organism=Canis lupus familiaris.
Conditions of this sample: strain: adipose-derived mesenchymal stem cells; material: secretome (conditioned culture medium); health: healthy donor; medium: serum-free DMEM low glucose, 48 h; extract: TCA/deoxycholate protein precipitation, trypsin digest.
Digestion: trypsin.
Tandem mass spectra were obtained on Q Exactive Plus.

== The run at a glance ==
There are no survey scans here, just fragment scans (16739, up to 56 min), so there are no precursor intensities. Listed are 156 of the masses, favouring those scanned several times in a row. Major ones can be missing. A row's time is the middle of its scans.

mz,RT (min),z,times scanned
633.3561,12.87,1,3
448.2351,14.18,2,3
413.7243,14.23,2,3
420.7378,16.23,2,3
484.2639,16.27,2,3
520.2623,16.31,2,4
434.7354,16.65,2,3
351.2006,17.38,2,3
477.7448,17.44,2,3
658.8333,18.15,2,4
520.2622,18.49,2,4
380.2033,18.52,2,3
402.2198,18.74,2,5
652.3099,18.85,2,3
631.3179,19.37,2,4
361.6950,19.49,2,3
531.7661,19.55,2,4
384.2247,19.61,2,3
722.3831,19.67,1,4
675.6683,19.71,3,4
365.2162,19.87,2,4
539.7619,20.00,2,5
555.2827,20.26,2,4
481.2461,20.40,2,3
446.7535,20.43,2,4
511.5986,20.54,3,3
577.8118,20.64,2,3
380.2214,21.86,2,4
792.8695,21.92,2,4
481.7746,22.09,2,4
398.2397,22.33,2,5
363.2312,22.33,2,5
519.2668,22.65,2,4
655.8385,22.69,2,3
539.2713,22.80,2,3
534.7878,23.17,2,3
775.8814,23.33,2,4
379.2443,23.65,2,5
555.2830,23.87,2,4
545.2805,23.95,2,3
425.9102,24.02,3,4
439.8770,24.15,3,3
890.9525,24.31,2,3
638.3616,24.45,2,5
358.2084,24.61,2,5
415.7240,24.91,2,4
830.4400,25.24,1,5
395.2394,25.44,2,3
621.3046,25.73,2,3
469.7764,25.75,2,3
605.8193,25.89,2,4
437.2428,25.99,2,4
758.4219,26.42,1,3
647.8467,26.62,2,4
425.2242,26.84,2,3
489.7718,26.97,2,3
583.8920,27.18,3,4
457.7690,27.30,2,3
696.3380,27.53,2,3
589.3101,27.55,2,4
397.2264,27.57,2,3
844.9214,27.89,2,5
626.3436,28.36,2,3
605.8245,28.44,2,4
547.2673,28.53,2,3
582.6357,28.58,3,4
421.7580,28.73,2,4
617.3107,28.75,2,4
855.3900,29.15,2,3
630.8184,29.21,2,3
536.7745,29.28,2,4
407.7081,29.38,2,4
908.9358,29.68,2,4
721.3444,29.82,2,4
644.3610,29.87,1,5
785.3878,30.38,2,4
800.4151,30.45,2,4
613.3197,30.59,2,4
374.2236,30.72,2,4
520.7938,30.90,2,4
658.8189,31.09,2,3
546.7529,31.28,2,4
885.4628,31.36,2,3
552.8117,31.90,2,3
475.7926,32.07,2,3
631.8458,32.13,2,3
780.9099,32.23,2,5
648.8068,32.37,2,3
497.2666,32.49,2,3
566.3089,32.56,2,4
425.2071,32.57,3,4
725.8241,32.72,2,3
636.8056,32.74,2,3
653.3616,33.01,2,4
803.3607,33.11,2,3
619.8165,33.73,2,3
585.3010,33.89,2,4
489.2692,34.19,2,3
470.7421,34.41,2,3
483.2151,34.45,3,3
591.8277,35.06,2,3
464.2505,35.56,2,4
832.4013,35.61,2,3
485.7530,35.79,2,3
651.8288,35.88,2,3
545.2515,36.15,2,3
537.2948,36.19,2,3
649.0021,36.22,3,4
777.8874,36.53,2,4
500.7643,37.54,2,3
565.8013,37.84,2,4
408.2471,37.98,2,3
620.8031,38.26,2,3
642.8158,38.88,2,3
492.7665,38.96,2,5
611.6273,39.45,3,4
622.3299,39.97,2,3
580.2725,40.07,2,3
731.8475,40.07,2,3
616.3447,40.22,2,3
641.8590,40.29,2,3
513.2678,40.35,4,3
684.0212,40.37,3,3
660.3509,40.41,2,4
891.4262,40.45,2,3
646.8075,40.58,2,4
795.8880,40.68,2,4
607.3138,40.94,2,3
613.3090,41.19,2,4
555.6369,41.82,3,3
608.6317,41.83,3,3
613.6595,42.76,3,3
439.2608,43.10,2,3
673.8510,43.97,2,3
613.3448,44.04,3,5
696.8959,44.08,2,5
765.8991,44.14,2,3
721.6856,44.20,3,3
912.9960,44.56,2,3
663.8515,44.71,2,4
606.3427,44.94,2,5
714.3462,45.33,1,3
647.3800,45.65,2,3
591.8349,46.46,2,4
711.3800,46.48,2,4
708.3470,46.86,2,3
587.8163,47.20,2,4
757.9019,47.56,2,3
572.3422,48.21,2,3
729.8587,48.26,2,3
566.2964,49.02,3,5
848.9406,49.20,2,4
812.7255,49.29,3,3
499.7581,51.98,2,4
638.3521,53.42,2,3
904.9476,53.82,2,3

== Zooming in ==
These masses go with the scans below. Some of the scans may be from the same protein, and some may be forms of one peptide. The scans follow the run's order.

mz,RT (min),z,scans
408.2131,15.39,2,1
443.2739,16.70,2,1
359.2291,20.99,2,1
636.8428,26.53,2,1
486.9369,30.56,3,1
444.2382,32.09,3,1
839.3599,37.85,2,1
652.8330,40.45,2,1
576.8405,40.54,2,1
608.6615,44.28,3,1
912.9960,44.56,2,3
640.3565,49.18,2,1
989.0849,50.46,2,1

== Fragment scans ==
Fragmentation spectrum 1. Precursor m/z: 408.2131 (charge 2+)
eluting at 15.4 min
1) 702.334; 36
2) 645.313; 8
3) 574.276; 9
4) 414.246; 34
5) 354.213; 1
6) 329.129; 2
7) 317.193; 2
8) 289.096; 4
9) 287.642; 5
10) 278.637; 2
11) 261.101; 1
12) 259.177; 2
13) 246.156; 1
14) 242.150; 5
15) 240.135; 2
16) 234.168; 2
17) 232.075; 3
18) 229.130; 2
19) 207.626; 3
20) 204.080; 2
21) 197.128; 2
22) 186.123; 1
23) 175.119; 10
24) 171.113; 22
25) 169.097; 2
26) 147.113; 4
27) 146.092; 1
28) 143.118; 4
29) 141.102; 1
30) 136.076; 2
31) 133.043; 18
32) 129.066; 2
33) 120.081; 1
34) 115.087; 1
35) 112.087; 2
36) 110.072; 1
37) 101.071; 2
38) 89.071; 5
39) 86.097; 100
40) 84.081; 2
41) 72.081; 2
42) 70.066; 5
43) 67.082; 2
Match: IGAC[+57.0215]PAAR
Reliability: 99%
From: Prosaposin (A0A8C0N508)
Peak identities: 86.097: immonium L/I, 702.334: y7, 414.246: y4, 171.113: b2, 133.043: immonium C(cam), 175.119: y1, 574.276: y5, 645.313: y6, 70.066: immonium P, 242.150: b3, 287.642: y5++, 143.118: a2, 289.096: GAC[+57.0215] internal, 232.075: AC[+57.0215] internal, 207.626: y4++, 169.097: PA internal, 317.193: y3, 240.135: PAA internal, 329.129: AC[+57.0215]P internal, 204.080: AC[+57.0215]-CO internal, 229.130: y2-NH3, 129.066: GA internal, 101.071: GA-CO internal, 112.087: immonium R-NH3, 246.156: y2, 141.102: PA-CO internal

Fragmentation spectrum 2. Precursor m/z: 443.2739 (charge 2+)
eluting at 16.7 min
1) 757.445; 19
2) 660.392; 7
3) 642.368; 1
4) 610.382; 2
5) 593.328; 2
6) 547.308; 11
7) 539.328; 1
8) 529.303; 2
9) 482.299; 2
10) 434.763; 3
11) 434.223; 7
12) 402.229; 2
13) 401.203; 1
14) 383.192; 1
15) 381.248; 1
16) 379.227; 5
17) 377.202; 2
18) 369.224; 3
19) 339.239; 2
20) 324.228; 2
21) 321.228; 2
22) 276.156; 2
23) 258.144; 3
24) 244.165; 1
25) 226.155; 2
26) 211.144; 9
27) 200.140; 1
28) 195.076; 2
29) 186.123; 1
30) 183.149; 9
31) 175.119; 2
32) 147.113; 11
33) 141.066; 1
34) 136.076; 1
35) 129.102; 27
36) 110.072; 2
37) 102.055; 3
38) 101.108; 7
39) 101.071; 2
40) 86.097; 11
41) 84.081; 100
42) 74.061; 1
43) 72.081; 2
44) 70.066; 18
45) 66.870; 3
Match: KPLLGTEK
Reliability: 99%
From: Prosaposin (A0A8C0N508)
Peak identities: 84.081: immonium K-NH3, 129.102: y1-H2O, 757.445: y7, 70.066: immonium P, 147.113: y1, 547.308: y5, 86.097: immonium L/I, 434.223: y4, 660.392: y6, 101.108: a1, 379.227: y7++, 102.055: immonium E, 258.144: y2-H2O, 434.763: prec-NH3++, 321.228: b3-H2O, 377.202: y3, 226.155: b2, 276.156: y2, 324.228: PLL internal, 482.299: PLLGT internal, 339.239: b3, 529.303: y5-H2O, 381.248: PLLG internal, 74.061: immonium T, 401.203: LGTE internal

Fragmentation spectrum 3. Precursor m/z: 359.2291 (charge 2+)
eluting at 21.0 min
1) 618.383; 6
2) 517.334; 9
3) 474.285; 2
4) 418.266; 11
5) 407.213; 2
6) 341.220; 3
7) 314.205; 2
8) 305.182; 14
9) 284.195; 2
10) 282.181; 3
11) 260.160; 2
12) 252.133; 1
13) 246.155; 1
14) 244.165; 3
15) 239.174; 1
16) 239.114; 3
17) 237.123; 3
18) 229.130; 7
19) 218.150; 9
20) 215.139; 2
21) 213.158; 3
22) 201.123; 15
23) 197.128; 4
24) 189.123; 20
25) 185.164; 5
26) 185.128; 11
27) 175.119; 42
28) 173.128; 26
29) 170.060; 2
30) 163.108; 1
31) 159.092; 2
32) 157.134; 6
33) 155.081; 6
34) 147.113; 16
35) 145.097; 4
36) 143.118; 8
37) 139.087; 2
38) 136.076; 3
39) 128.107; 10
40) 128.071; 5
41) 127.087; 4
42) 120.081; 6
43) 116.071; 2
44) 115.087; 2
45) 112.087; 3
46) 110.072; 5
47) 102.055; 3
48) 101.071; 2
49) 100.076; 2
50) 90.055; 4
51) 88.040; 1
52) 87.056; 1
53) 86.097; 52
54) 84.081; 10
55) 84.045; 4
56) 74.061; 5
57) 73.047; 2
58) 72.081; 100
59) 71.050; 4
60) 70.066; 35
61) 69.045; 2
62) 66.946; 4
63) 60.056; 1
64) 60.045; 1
Match: VTVLSAK
Reliability: 99%
From: Platelet-derived growth factor receptor-like protein (PDGFRL, A0A8C0P9X9)
Peak identities: 72.081: immonium V, 86.097: immonium L/I, 173.128: a2, 147.113: y1, 201.123: b2, 305.182: y3, 418.266: y4, 84.081: immonium K-NH3, 517.334: y5, 218.150: y2, 618.383: y6, 74.061: immonium T, 185.164: VL-CO internal, 213.158: VL internal, 282.181: b3-H2O, 314.205: TVL internal, 60.045: immonium S

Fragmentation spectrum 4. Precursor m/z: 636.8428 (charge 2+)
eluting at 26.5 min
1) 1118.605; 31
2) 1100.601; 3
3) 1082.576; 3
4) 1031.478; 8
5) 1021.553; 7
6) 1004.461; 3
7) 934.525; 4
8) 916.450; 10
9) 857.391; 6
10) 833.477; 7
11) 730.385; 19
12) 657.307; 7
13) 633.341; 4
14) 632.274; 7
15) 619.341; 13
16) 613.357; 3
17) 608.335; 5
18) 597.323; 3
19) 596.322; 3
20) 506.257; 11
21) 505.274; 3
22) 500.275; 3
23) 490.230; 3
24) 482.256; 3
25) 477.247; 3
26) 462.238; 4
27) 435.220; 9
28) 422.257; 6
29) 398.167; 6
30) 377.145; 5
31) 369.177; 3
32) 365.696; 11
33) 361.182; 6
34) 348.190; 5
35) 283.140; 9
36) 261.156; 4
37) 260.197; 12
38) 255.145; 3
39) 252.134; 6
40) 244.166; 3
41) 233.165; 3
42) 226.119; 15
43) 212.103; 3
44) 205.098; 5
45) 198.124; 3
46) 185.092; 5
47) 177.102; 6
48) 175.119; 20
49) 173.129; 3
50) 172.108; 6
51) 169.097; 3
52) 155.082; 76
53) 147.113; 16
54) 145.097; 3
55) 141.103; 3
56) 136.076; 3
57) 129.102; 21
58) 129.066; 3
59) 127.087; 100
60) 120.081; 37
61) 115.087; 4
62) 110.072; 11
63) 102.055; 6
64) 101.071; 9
Match: GPPSTTILASSNK
Reliability: 99%
From: Platelet-derived growth factor receptor-like protein (PDGFRL, A0A8C0P9X9)
Peak identities: 127.087: a2, 155.082: b2, 1118.605: y11, 129.102: y1-H2O, 147.113: y1, 619.341: y6, 506.257: y5, 435.220: y4, 1021.553: y10, 833.477: y8, 252.134: b3, 348.190: y3, 185.092: PS internal, 608.335: y12++, 934.525: y9, 261.156: y2, 1100.601: y11-H2O, 613.357: PSTTIL internal, 597.323: PPSTTI internal, 500.275: PSTTI internal

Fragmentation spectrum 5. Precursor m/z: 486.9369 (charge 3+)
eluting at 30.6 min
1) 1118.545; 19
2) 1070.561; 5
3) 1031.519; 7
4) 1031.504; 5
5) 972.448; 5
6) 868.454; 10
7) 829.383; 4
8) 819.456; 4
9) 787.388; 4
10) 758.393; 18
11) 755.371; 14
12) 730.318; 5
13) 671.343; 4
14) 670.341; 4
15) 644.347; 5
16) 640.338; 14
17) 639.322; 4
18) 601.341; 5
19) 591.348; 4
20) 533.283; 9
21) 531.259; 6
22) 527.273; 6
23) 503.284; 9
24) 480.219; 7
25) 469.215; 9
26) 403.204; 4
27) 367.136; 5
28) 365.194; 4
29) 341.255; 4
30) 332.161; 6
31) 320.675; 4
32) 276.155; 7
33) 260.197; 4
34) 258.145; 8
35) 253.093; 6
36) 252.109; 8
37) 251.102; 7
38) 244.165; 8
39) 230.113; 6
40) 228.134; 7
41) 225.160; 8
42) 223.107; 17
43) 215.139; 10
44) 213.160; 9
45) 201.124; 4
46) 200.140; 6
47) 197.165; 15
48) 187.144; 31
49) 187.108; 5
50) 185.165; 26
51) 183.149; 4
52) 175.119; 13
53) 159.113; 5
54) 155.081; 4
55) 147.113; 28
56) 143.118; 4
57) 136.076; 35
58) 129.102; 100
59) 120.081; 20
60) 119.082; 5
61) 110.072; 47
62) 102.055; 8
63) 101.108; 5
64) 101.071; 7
Match: KLVSYLDHNLEK
Reliability: 99%
From: Prosaposin (A0A8C0N508)
Peak identities: 129.102: y1-H2O, 110.072: immonium H, 136.076: immonium Y, 147.113: y1, 1118.545: y9, 640.338: y5, 755.371: y6, 868.454: y7, 503.284: y4, 258.145: y2-H2O, 225.160: b2-NH3, 102.055: immonium E, 480.219: LDHN internal, 1031.519: y8, 276.155: y2, 527.273: b9-NH3++, 101.108: a1, 367.136: DHN internal, 1070.561: b9, 591.348: b5, 320.675: y5++, 365.194: HNL internal, 819.456: b7, 341.255: b3

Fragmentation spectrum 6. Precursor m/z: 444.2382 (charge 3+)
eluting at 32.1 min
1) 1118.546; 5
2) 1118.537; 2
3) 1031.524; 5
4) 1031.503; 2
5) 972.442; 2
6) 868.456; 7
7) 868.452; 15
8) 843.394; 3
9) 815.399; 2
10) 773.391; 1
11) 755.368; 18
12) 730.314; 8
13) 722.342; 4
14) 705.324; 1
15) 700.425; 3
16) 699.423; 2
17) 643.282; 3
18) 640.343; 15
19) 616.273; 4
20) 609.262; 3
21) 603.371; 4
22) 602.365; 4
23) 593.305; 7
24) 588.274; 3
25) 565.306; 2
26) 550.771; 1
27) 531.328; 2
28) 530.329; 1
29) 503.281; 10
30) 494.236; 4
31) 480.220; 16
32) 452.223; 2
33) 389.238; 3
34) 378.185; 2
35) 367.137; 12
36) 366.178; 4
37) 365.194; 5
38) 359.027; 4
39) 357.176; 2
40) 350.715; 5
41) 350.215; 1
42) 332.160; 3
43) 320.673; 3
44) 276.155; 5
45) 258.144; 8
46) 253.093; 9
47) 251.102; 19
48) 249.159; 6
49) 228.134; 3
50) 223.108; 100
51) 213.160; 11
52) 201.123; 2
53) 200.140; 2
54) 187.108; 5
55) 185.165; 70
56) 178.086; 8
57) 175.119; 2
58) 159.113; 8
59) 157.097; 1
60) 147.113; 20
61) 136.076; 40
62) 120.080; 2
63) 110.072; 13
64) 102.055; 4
Against scan 5, this peptide measures about 128.10 Da lighter. The peaks in common include that scan's y2, y4, y5, y5++, y6, y7, y8 and y9. Moved by the same mass: that scan's b3 to 213.160 (b2 here).
Match: LVSYLDHNLEK
Reliability: 99%
From: Prosaposin (A0A8C0N508)
Peak identities: 223.108: SY-CO internal, 185.165: a2, 136.076: immonium Y, 147.113: y1, 251.102: SY internal, 755.368: y6, 480.220: LDHN internal, 868.452: y7, 640.343: y5, 110.072: immonium H, 367.137: DHN internal, 213.160: b2, 503.281: y4, 253.093: DH internal, 258.144: y2-H2O, 159.113: VS-CO internal, 187.108: VS internal, 1031.524: y8, 365.194: HNL internal, 276.155: y2, 1118.546: y9, 102.055: immonium E, 494.236: HNLE internal, 366.178: LDH internal, 320.673: y5++, 228.134: NL internal, 389.238: y3, 200.140: NL-CO internal, 357.176: NLE internal, 378.185: y6++, 550.771: y9-H2O++

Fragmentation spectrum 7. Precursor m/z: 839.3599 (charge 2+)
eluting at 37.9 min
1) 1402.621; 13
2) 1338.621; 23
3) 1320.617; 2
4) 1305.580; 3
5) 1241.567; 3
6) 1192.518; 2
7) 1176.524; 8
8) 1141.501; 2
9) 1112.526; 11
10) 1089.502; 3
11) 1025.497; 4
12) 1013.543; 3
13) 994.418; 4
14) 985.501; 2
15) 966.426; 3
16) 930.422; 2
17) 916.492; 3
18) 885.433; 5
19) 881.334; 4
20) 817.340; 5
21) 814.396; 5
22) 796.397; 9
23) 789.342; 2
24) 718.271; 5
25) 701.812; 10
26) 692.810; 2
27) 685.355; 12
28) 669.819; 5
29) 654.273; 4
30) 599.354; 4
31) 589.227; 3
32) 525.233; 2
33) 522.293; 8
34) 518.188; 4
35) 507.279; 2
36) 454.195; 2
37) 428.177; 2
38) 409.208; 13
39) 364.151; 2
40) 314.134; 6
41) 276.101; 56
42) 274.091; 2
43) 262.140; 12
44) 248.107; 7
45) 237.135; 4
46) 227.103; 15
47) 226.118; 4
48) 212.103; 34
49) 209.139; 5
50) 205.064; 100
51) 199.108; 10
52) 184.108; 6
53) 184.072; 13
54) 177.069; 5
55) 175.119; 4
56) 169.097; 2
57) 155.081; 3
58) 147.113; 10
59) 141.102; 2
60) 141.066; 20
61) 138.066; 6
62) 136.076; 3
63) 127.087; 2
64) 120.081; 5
Match: M[+15.9949]GAPESGM[+15.9949]AEYLFDK
Reliability: 99%
From: Ferritin heavy chain (FTH1, Q95MP7)
Peak identities: 205.064: b2, 276.101: b3, 212.103: b3-CH4SO, 1338.621: y12-CH4SO, 141.066: b2-CH4SO, 227.103: PE internal, 409.208: y3, 1402.621: y12, 685.355: y5, 262.140: y2, 1112.526: y10-CH4SO, 199.108: PE-CO internal, 147.113: y1, 701.812: y12++, 1176.524: y10, 522.293: y4, 248.107: a3, 314.134: PES internal, 885.433: y7, 177.069: a2, 669.819: y12-CH4SO++, 120.081: immonium F, 814.396: y6, 1025.497: y9-CH4SO, 518.188: PESGM[+15.9949] internal, 226.118: GAP internal, 136.076: immonium Y, 589.227: b6, 1089.502: y9, 1241.567: y11-CH4SO, 525.233: b6-CH4SO, 169.097: AP internal, 364.151: AEY internal, 141.102: AP-CO internal, 692.810: y12-H2O++

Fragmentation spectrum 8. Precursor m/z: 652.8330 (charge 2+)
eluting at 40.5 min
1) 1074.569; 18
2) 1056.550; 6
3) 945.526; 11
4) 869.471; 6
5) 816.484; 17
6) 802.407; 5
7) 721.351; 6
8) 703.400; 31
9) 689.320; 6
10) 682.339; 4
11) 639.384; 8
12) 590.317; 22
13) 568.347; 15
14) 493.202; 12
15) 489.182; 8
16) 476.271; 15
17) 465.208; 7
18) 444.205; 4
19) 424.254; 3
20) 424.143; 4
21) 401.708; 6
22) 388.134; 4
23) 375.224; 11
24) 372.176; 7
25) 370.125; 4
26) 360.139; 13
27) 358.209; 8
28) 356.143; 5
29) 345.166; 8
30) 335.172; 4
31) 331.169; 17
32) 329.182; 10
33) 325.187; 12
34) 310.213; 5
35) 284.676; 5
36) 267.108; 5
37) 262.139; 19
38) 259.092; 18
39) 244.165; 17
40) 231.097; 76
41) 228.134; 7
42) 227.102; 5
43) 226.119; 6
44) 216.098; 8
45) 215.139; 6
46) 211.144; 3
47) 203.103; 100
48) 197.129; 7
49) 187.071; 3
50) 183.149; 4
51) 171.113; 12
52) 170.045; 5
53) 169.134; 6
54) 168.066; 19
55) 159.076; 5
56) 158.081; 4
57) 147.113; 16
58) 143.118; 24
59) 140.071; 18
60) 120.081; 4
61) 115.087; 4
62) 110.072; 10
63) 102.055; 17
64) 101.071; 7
Match: TEEEILNTLDK
Reliability: 99%
From: Prosaposin (A0A8C0N508)
Peak identities: 203.103: a2, 231.097: b2, 703.400: y6, 590.317: y5, 262.139: y2, 259.092: EE internal, 1074.569: y9, 102.055: immonium E, 816.484: y7, 147.113: y1, 476.271: y4, 360.139: b3, 375.224: y3, 945.526: y8, 329.182: LNT internal, 216.098: NT internal, 489.182: b4, 372.176: EEI internal, 197.129: TL-H2O internal, 228.134: LN internal, 1056.550: y9-H2O, 215.139: TL internal, 370.125: EEE-H2O internal, 388.134: EEE internal
Another precursor seems to contribute: VAPEEHPVLLTEAPLNPK (3+), giving 171.113: b2, 244.165: y2, 358.209: y3, 568.347: y5, 639.384: y6, 869.471: y8

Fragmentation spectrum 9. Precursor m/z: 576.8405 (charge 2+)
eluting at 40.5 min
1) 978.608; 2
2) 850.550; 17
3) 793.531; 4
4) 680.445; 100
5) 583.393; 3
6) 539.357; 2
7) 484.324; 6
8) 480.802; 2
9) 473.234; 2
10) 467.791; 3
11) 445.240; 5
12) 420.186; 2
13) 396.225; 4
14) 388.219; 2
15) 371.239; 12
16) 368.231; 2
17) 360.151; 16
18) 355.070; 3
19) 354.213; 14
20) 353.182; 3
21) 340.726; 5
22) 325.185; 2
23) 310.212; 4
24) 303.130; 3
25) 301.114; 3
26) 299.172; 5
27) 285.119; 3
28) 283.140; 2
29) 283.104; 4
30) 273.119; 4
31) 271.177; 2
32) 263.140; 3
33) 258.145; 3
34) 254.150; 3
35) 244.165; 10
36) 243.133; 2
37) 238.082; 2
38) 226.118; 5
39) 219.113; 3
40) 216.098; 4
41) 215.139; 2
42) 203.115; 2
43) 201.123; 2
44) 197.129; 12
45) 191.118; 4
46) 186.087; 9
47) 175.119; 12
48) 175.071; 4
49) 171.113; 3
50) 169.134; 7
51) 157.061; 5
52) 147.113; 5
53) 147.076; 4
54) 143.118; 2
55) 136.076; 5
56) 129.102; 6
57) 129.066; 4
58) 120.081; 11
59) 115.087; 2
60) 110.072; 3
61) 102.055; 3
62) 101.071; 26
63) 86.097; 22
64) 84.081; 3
Match: SSQGLPVLPVR
Reliability: 99%
From: Prosaposin (A0A8C0N508)
Peak identities: 680.445: y6, 101.071: immonium Q, 86.097: immonium L/I, 850.550: y8, 360.151: b4, 354.213: y3-NH3, 371.239: y3, 197.129: PV internal, 175.119: y1, 186.087: QG internal, 169.134: PV-CO internal, 484.324: y4, 299.172: QGL internal, 445.240: a5, 340.726: y6++, 157.061: b2-H2O, 216.098: SQ internal, 793.531: y7, 147.076: a2, 175.071: b2, 396.225: QGLP internal, 273.119: SQG internal, 310.212: LPV internal, 285.119: b3-H2O, 583.393: y5, 171.113: GL internal, 303.130: b3, 143.118: GL-CO internal, 473.234: b5, 978.608: y9

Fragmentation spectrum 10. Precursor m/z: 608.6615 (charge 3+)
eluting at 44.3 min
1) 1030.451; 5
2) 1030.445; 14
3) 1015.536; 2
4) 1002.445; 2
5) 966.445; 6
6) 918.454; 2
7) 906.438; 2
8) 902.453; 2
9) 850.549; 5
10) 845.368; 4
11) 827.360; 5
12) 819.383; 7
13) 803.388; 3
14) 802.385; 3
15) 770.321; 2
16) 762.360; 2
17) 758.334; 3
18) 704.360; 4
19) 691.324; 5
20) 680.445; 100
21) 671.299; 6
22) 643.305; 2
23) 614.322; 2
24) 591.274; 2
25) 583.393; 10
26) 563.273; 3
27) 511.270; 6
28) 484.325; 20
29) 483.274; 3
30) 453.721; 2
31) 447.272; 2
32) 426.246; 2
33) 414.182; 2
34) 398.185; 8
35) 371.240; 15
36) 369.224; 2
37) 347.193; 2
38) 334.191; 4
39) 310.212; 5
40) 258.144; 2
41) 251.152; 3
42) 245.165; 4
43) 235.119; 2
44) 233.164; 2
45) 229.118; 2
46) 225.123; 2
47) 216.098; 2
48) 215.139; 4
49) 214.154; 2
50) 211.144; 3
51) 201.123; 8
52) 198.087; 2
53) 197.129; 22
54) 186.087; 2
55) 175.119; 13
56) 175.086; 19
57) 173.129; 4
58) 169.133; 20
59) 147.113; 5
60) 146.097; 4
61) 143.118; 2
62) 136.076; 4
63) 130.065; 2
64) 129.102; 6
Match: M[+15.9949]LHLC[+57.0215]SSQGLPVLPVR selected as M+1
Reliability: 95%
From: Prosaposin (A0A8C0N508)
Peak identities: 680.445: y6, 197.129: b2-CH4SO, 484.325: y4, 371.240: y3, 1030.445: b9, 175.119: y1, 583.393: y5, 398.185: b3, 671.299: b5, 511.270: b4, 966.445: b9-CH4SO, 827.360: b7-H2O, 850.549: y8, 310.212: LPV internal, 845.368: b7, 251.152: LH internal, 483.274: a4, 758.334: b6, 211.144: LP internal, 198.087: SQ-H2O internal, 216.098: SQ internal, 1002.445: a9, 414.182: b7-H2O++, 643.305: a5, 447.272: b4-CH4SO, 186.087: QG internal

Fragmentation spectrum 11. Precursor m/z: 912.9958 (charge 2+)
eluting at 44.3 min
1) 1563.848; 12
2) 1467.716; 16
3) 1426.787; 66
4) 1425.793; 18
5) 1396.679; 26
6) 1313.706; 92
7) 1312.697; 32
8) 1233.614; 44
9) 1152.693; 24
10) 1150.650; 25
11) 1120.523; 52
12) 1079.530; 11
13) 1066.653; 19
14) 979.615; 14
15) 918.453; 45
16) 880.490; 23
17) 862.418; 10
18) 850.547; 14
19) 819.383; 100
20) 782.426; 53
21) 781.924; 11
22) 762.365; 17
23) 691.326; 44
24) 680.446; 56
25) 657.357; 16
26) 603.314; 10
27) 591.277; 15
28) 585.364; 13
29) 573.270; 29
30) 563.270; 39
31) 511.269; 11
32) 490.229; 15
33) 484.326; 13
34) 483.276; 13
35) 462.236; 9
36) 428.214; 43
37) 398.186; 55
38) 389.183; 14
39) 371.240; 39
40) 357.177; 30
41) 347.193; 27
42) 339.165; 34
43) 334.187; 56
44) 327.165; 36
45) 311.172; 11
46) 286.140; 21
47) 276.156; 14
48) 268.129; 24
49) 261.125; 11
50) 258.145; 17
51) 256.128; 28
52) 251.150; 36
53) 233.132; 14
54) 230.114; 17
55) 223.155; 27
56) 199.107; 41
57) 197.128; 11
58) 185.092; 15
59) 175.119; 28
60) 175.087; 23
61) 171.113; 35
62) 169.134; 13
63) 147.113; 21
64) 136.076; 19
Match: M[+15.9949]LHLC[+57.0215]SSQGLPVLPVR selected as M+2
Reliability: 90%
From: Prosaposin (A0A8C0N508)
Peak identities: 1313.706: y12 M+1, 1426.787: y13 M+1, 680.446: y6, 334.187: b3-CH4SO, 398.186: b3, 782.426: y14++ M+1, 371.240: y3, 563.270: b10-H2O++, 1312.697: y12, 175.119: y1, 1152.693: y11, 1425.793: y13, 850.547: y8, 233.132: a2, 483.276: a4, 484.326: y4, 781.924: y14++, 1079.530: b10-CH4SO, 261.125: b2, 511.269: b4, 197.128: b2-CH4SO

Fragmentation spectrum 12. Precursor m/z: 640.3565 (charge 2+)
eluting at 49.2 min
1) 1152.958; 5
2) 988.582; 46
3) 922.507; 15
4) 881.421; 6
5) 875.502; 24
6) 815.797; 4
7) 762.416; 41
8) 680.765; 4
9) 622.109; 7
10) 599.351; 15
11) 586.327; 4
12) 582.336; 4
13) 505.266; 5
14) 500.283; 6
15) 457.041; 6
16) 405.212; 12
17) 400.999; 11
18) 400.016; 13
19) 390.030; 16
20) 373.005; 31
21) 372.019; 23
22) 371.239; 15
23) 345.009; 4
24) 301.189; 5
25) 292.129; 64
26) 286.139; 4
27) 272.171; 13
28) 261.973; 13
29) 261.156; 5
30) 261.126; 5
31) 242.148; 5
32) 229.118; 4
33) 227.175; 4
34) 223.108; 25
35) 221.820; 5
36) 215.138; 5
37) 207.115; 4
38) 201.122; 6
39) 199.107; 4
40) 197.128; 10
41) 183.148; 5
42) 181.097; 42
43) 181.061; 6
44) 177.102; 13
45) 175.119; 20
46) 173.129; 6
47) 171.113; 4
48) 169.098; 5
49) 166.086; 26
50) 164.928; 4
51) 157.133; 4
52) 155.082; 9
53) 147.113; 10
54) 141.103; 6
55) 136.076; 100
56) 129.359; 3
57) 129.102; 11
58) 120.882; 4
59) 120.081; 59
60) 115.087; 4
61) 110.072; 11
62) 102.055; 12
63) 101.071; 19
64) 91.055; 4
Match: YQLLYVEVPR
Reliability: 99%
From: Platelet-derived growth factor receptor-like protein (PDGFRL, A0A8C0P9X9)
Peak identities: 136.076: immonium Y, 292.129: b2, 988.582: y8, 762.416: y6, 875.502: y7, 175.119: y1, 101.071: immonium Q, 599.351: y5, 371.239: y3, 272.171: y2, 405.212: b3, 102.055: immonium E, 197.128: VP internal, 500.283: y4, 201.122: VE-CO internal, 242.148: QL internal, 505.266: LYVE internal, 229.118: VE internal, 227.175: LL internal

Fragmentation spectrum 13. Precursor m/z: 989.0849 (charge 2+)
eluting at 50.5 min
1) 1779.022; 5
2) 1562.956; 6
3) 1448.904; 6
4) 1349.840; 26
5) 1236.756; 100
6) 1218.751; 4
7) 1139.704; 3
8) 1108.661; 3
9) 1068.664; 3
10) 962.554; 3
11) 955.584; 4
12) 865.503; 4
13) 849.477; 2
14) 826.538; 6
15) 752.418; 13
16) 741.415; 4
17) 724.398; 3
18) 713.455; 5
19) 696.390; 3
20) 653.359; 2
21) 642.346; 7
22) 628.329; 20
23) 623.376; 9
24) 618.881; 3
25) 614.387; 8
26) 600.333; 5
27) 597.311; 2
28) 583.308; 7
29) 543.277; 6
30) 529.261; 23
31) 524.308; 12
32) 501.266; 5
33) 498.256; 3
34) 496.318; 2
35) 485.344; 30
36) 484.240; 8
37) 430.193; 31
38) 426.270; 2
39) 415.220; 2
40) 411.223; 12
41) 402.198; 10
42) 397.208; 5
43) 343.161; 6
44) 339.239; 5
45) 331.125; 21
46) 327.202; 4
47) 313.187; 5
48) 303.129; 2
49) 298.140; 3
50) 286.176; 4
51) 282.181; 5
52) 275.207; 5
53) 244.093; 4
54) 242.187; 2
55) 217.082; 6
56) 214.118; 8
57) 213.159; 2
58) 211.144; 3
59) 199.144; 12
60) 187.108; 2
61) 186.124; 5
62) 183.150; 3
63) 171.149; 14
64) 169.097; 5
Match: VVSENVIPALELVEPIKK
Reliability: 99%
From: Prosaposin (A0A8C0N508)
Peak identities: 1236.756: y11, 430.193: VSEN internal, 485.344: y4, 1349.840: y12, 529.261: b5, 331.125: SEN internal, 628.329: b6, 171.149: a2, 199.144: b2, 524.308: PALEL internal, 411.223: PALE internal, 623.376: PALELV internal, 614.387: y5, 214.118: NV internal, 217.082: SE internal, 826.538: y7, 1562.956: y14, 1448.904: y13, 343.161: ENV internal, 275.207: y2, 501.266: a5, 169.097: PA internal, 339.239: PIK internal, 397.208: b4-H2O, 600.333: a6, 1779.022: y16, 282.181: IPA internal, 713.455: y6, 186.124: NV-CO internal, 955.584: y8, 327.202: NVI internal, 286.176: b3, 1218.751: y11-H2O, 244.093: EN internal, 741.415: b7, 1068.664: y9, 1139.704: y10, 211.144: IP internal, 618.881: y11++, 183.150: IP-CO internal, 415.220: b4, 213.159: VI internal, 242.187: IK internal, 187.108: VS internal

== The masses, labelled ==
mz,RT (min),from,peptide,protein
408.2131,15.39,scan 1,IGAC[+57.0215]PAAR,Prosaposin (A0A8C0N508)
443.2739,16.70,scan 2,KPLLGTEK,Prosaposin (A0A8C0N508)
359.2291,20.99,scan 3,VTVLSAK,PDGFRL
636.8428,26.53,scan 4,GPPSTTILASSNK,PDGFRL
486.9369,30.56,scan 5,KLVSYLDHNLEK,Prosaposin (A0A8C0N508)
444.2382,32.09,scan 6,LVSYLDHNLEK,Prosaposin (A0A8C0N508)
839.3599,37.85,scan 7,M[+15.9949]GAPESGM[+15.9949]AEYLFDK,FTH1
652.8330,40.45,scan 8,TEEEILNTLDK,Prosaposin (A0A8C0N508)
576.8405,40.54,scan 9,SSQGLPVLPVR,Prosaposin (A0A8C0N508)
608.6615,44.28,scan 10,M[+15.9949]LHLC[+57.0215]SSQGLPVLPVR selected as M+1,Prosaposin (A0A8C0N508)
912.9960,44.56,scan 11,M[+15.9949]LHLC[+57.0215]SSQGLPVLPVR selected as M+2,Prosaposin (A0A8C0N508)
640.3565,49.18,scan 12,YQLLYVEVPR,PDGFRL
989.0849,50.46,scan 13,VVSENVIPALELVEPIKK,Prosaposin (A0A8C0N508)

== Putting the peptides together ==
- Scans 1, 2, 5, 6, 8, 9, 10, 11 and 13: 8 peptides of Prosaposin (A0A8C0N508). These scans cover residues 290-307, 337-347, 387-402, 417-428 and 482-497 of its 527 residues.
- Scans 3, 4 and 12: 3 peptides of Platelet-derived growth factor receptor-like protein (PDGFRL, A0A8C0P9X9). These scans cover residues 238-244 and 300-322 of its 415 residues.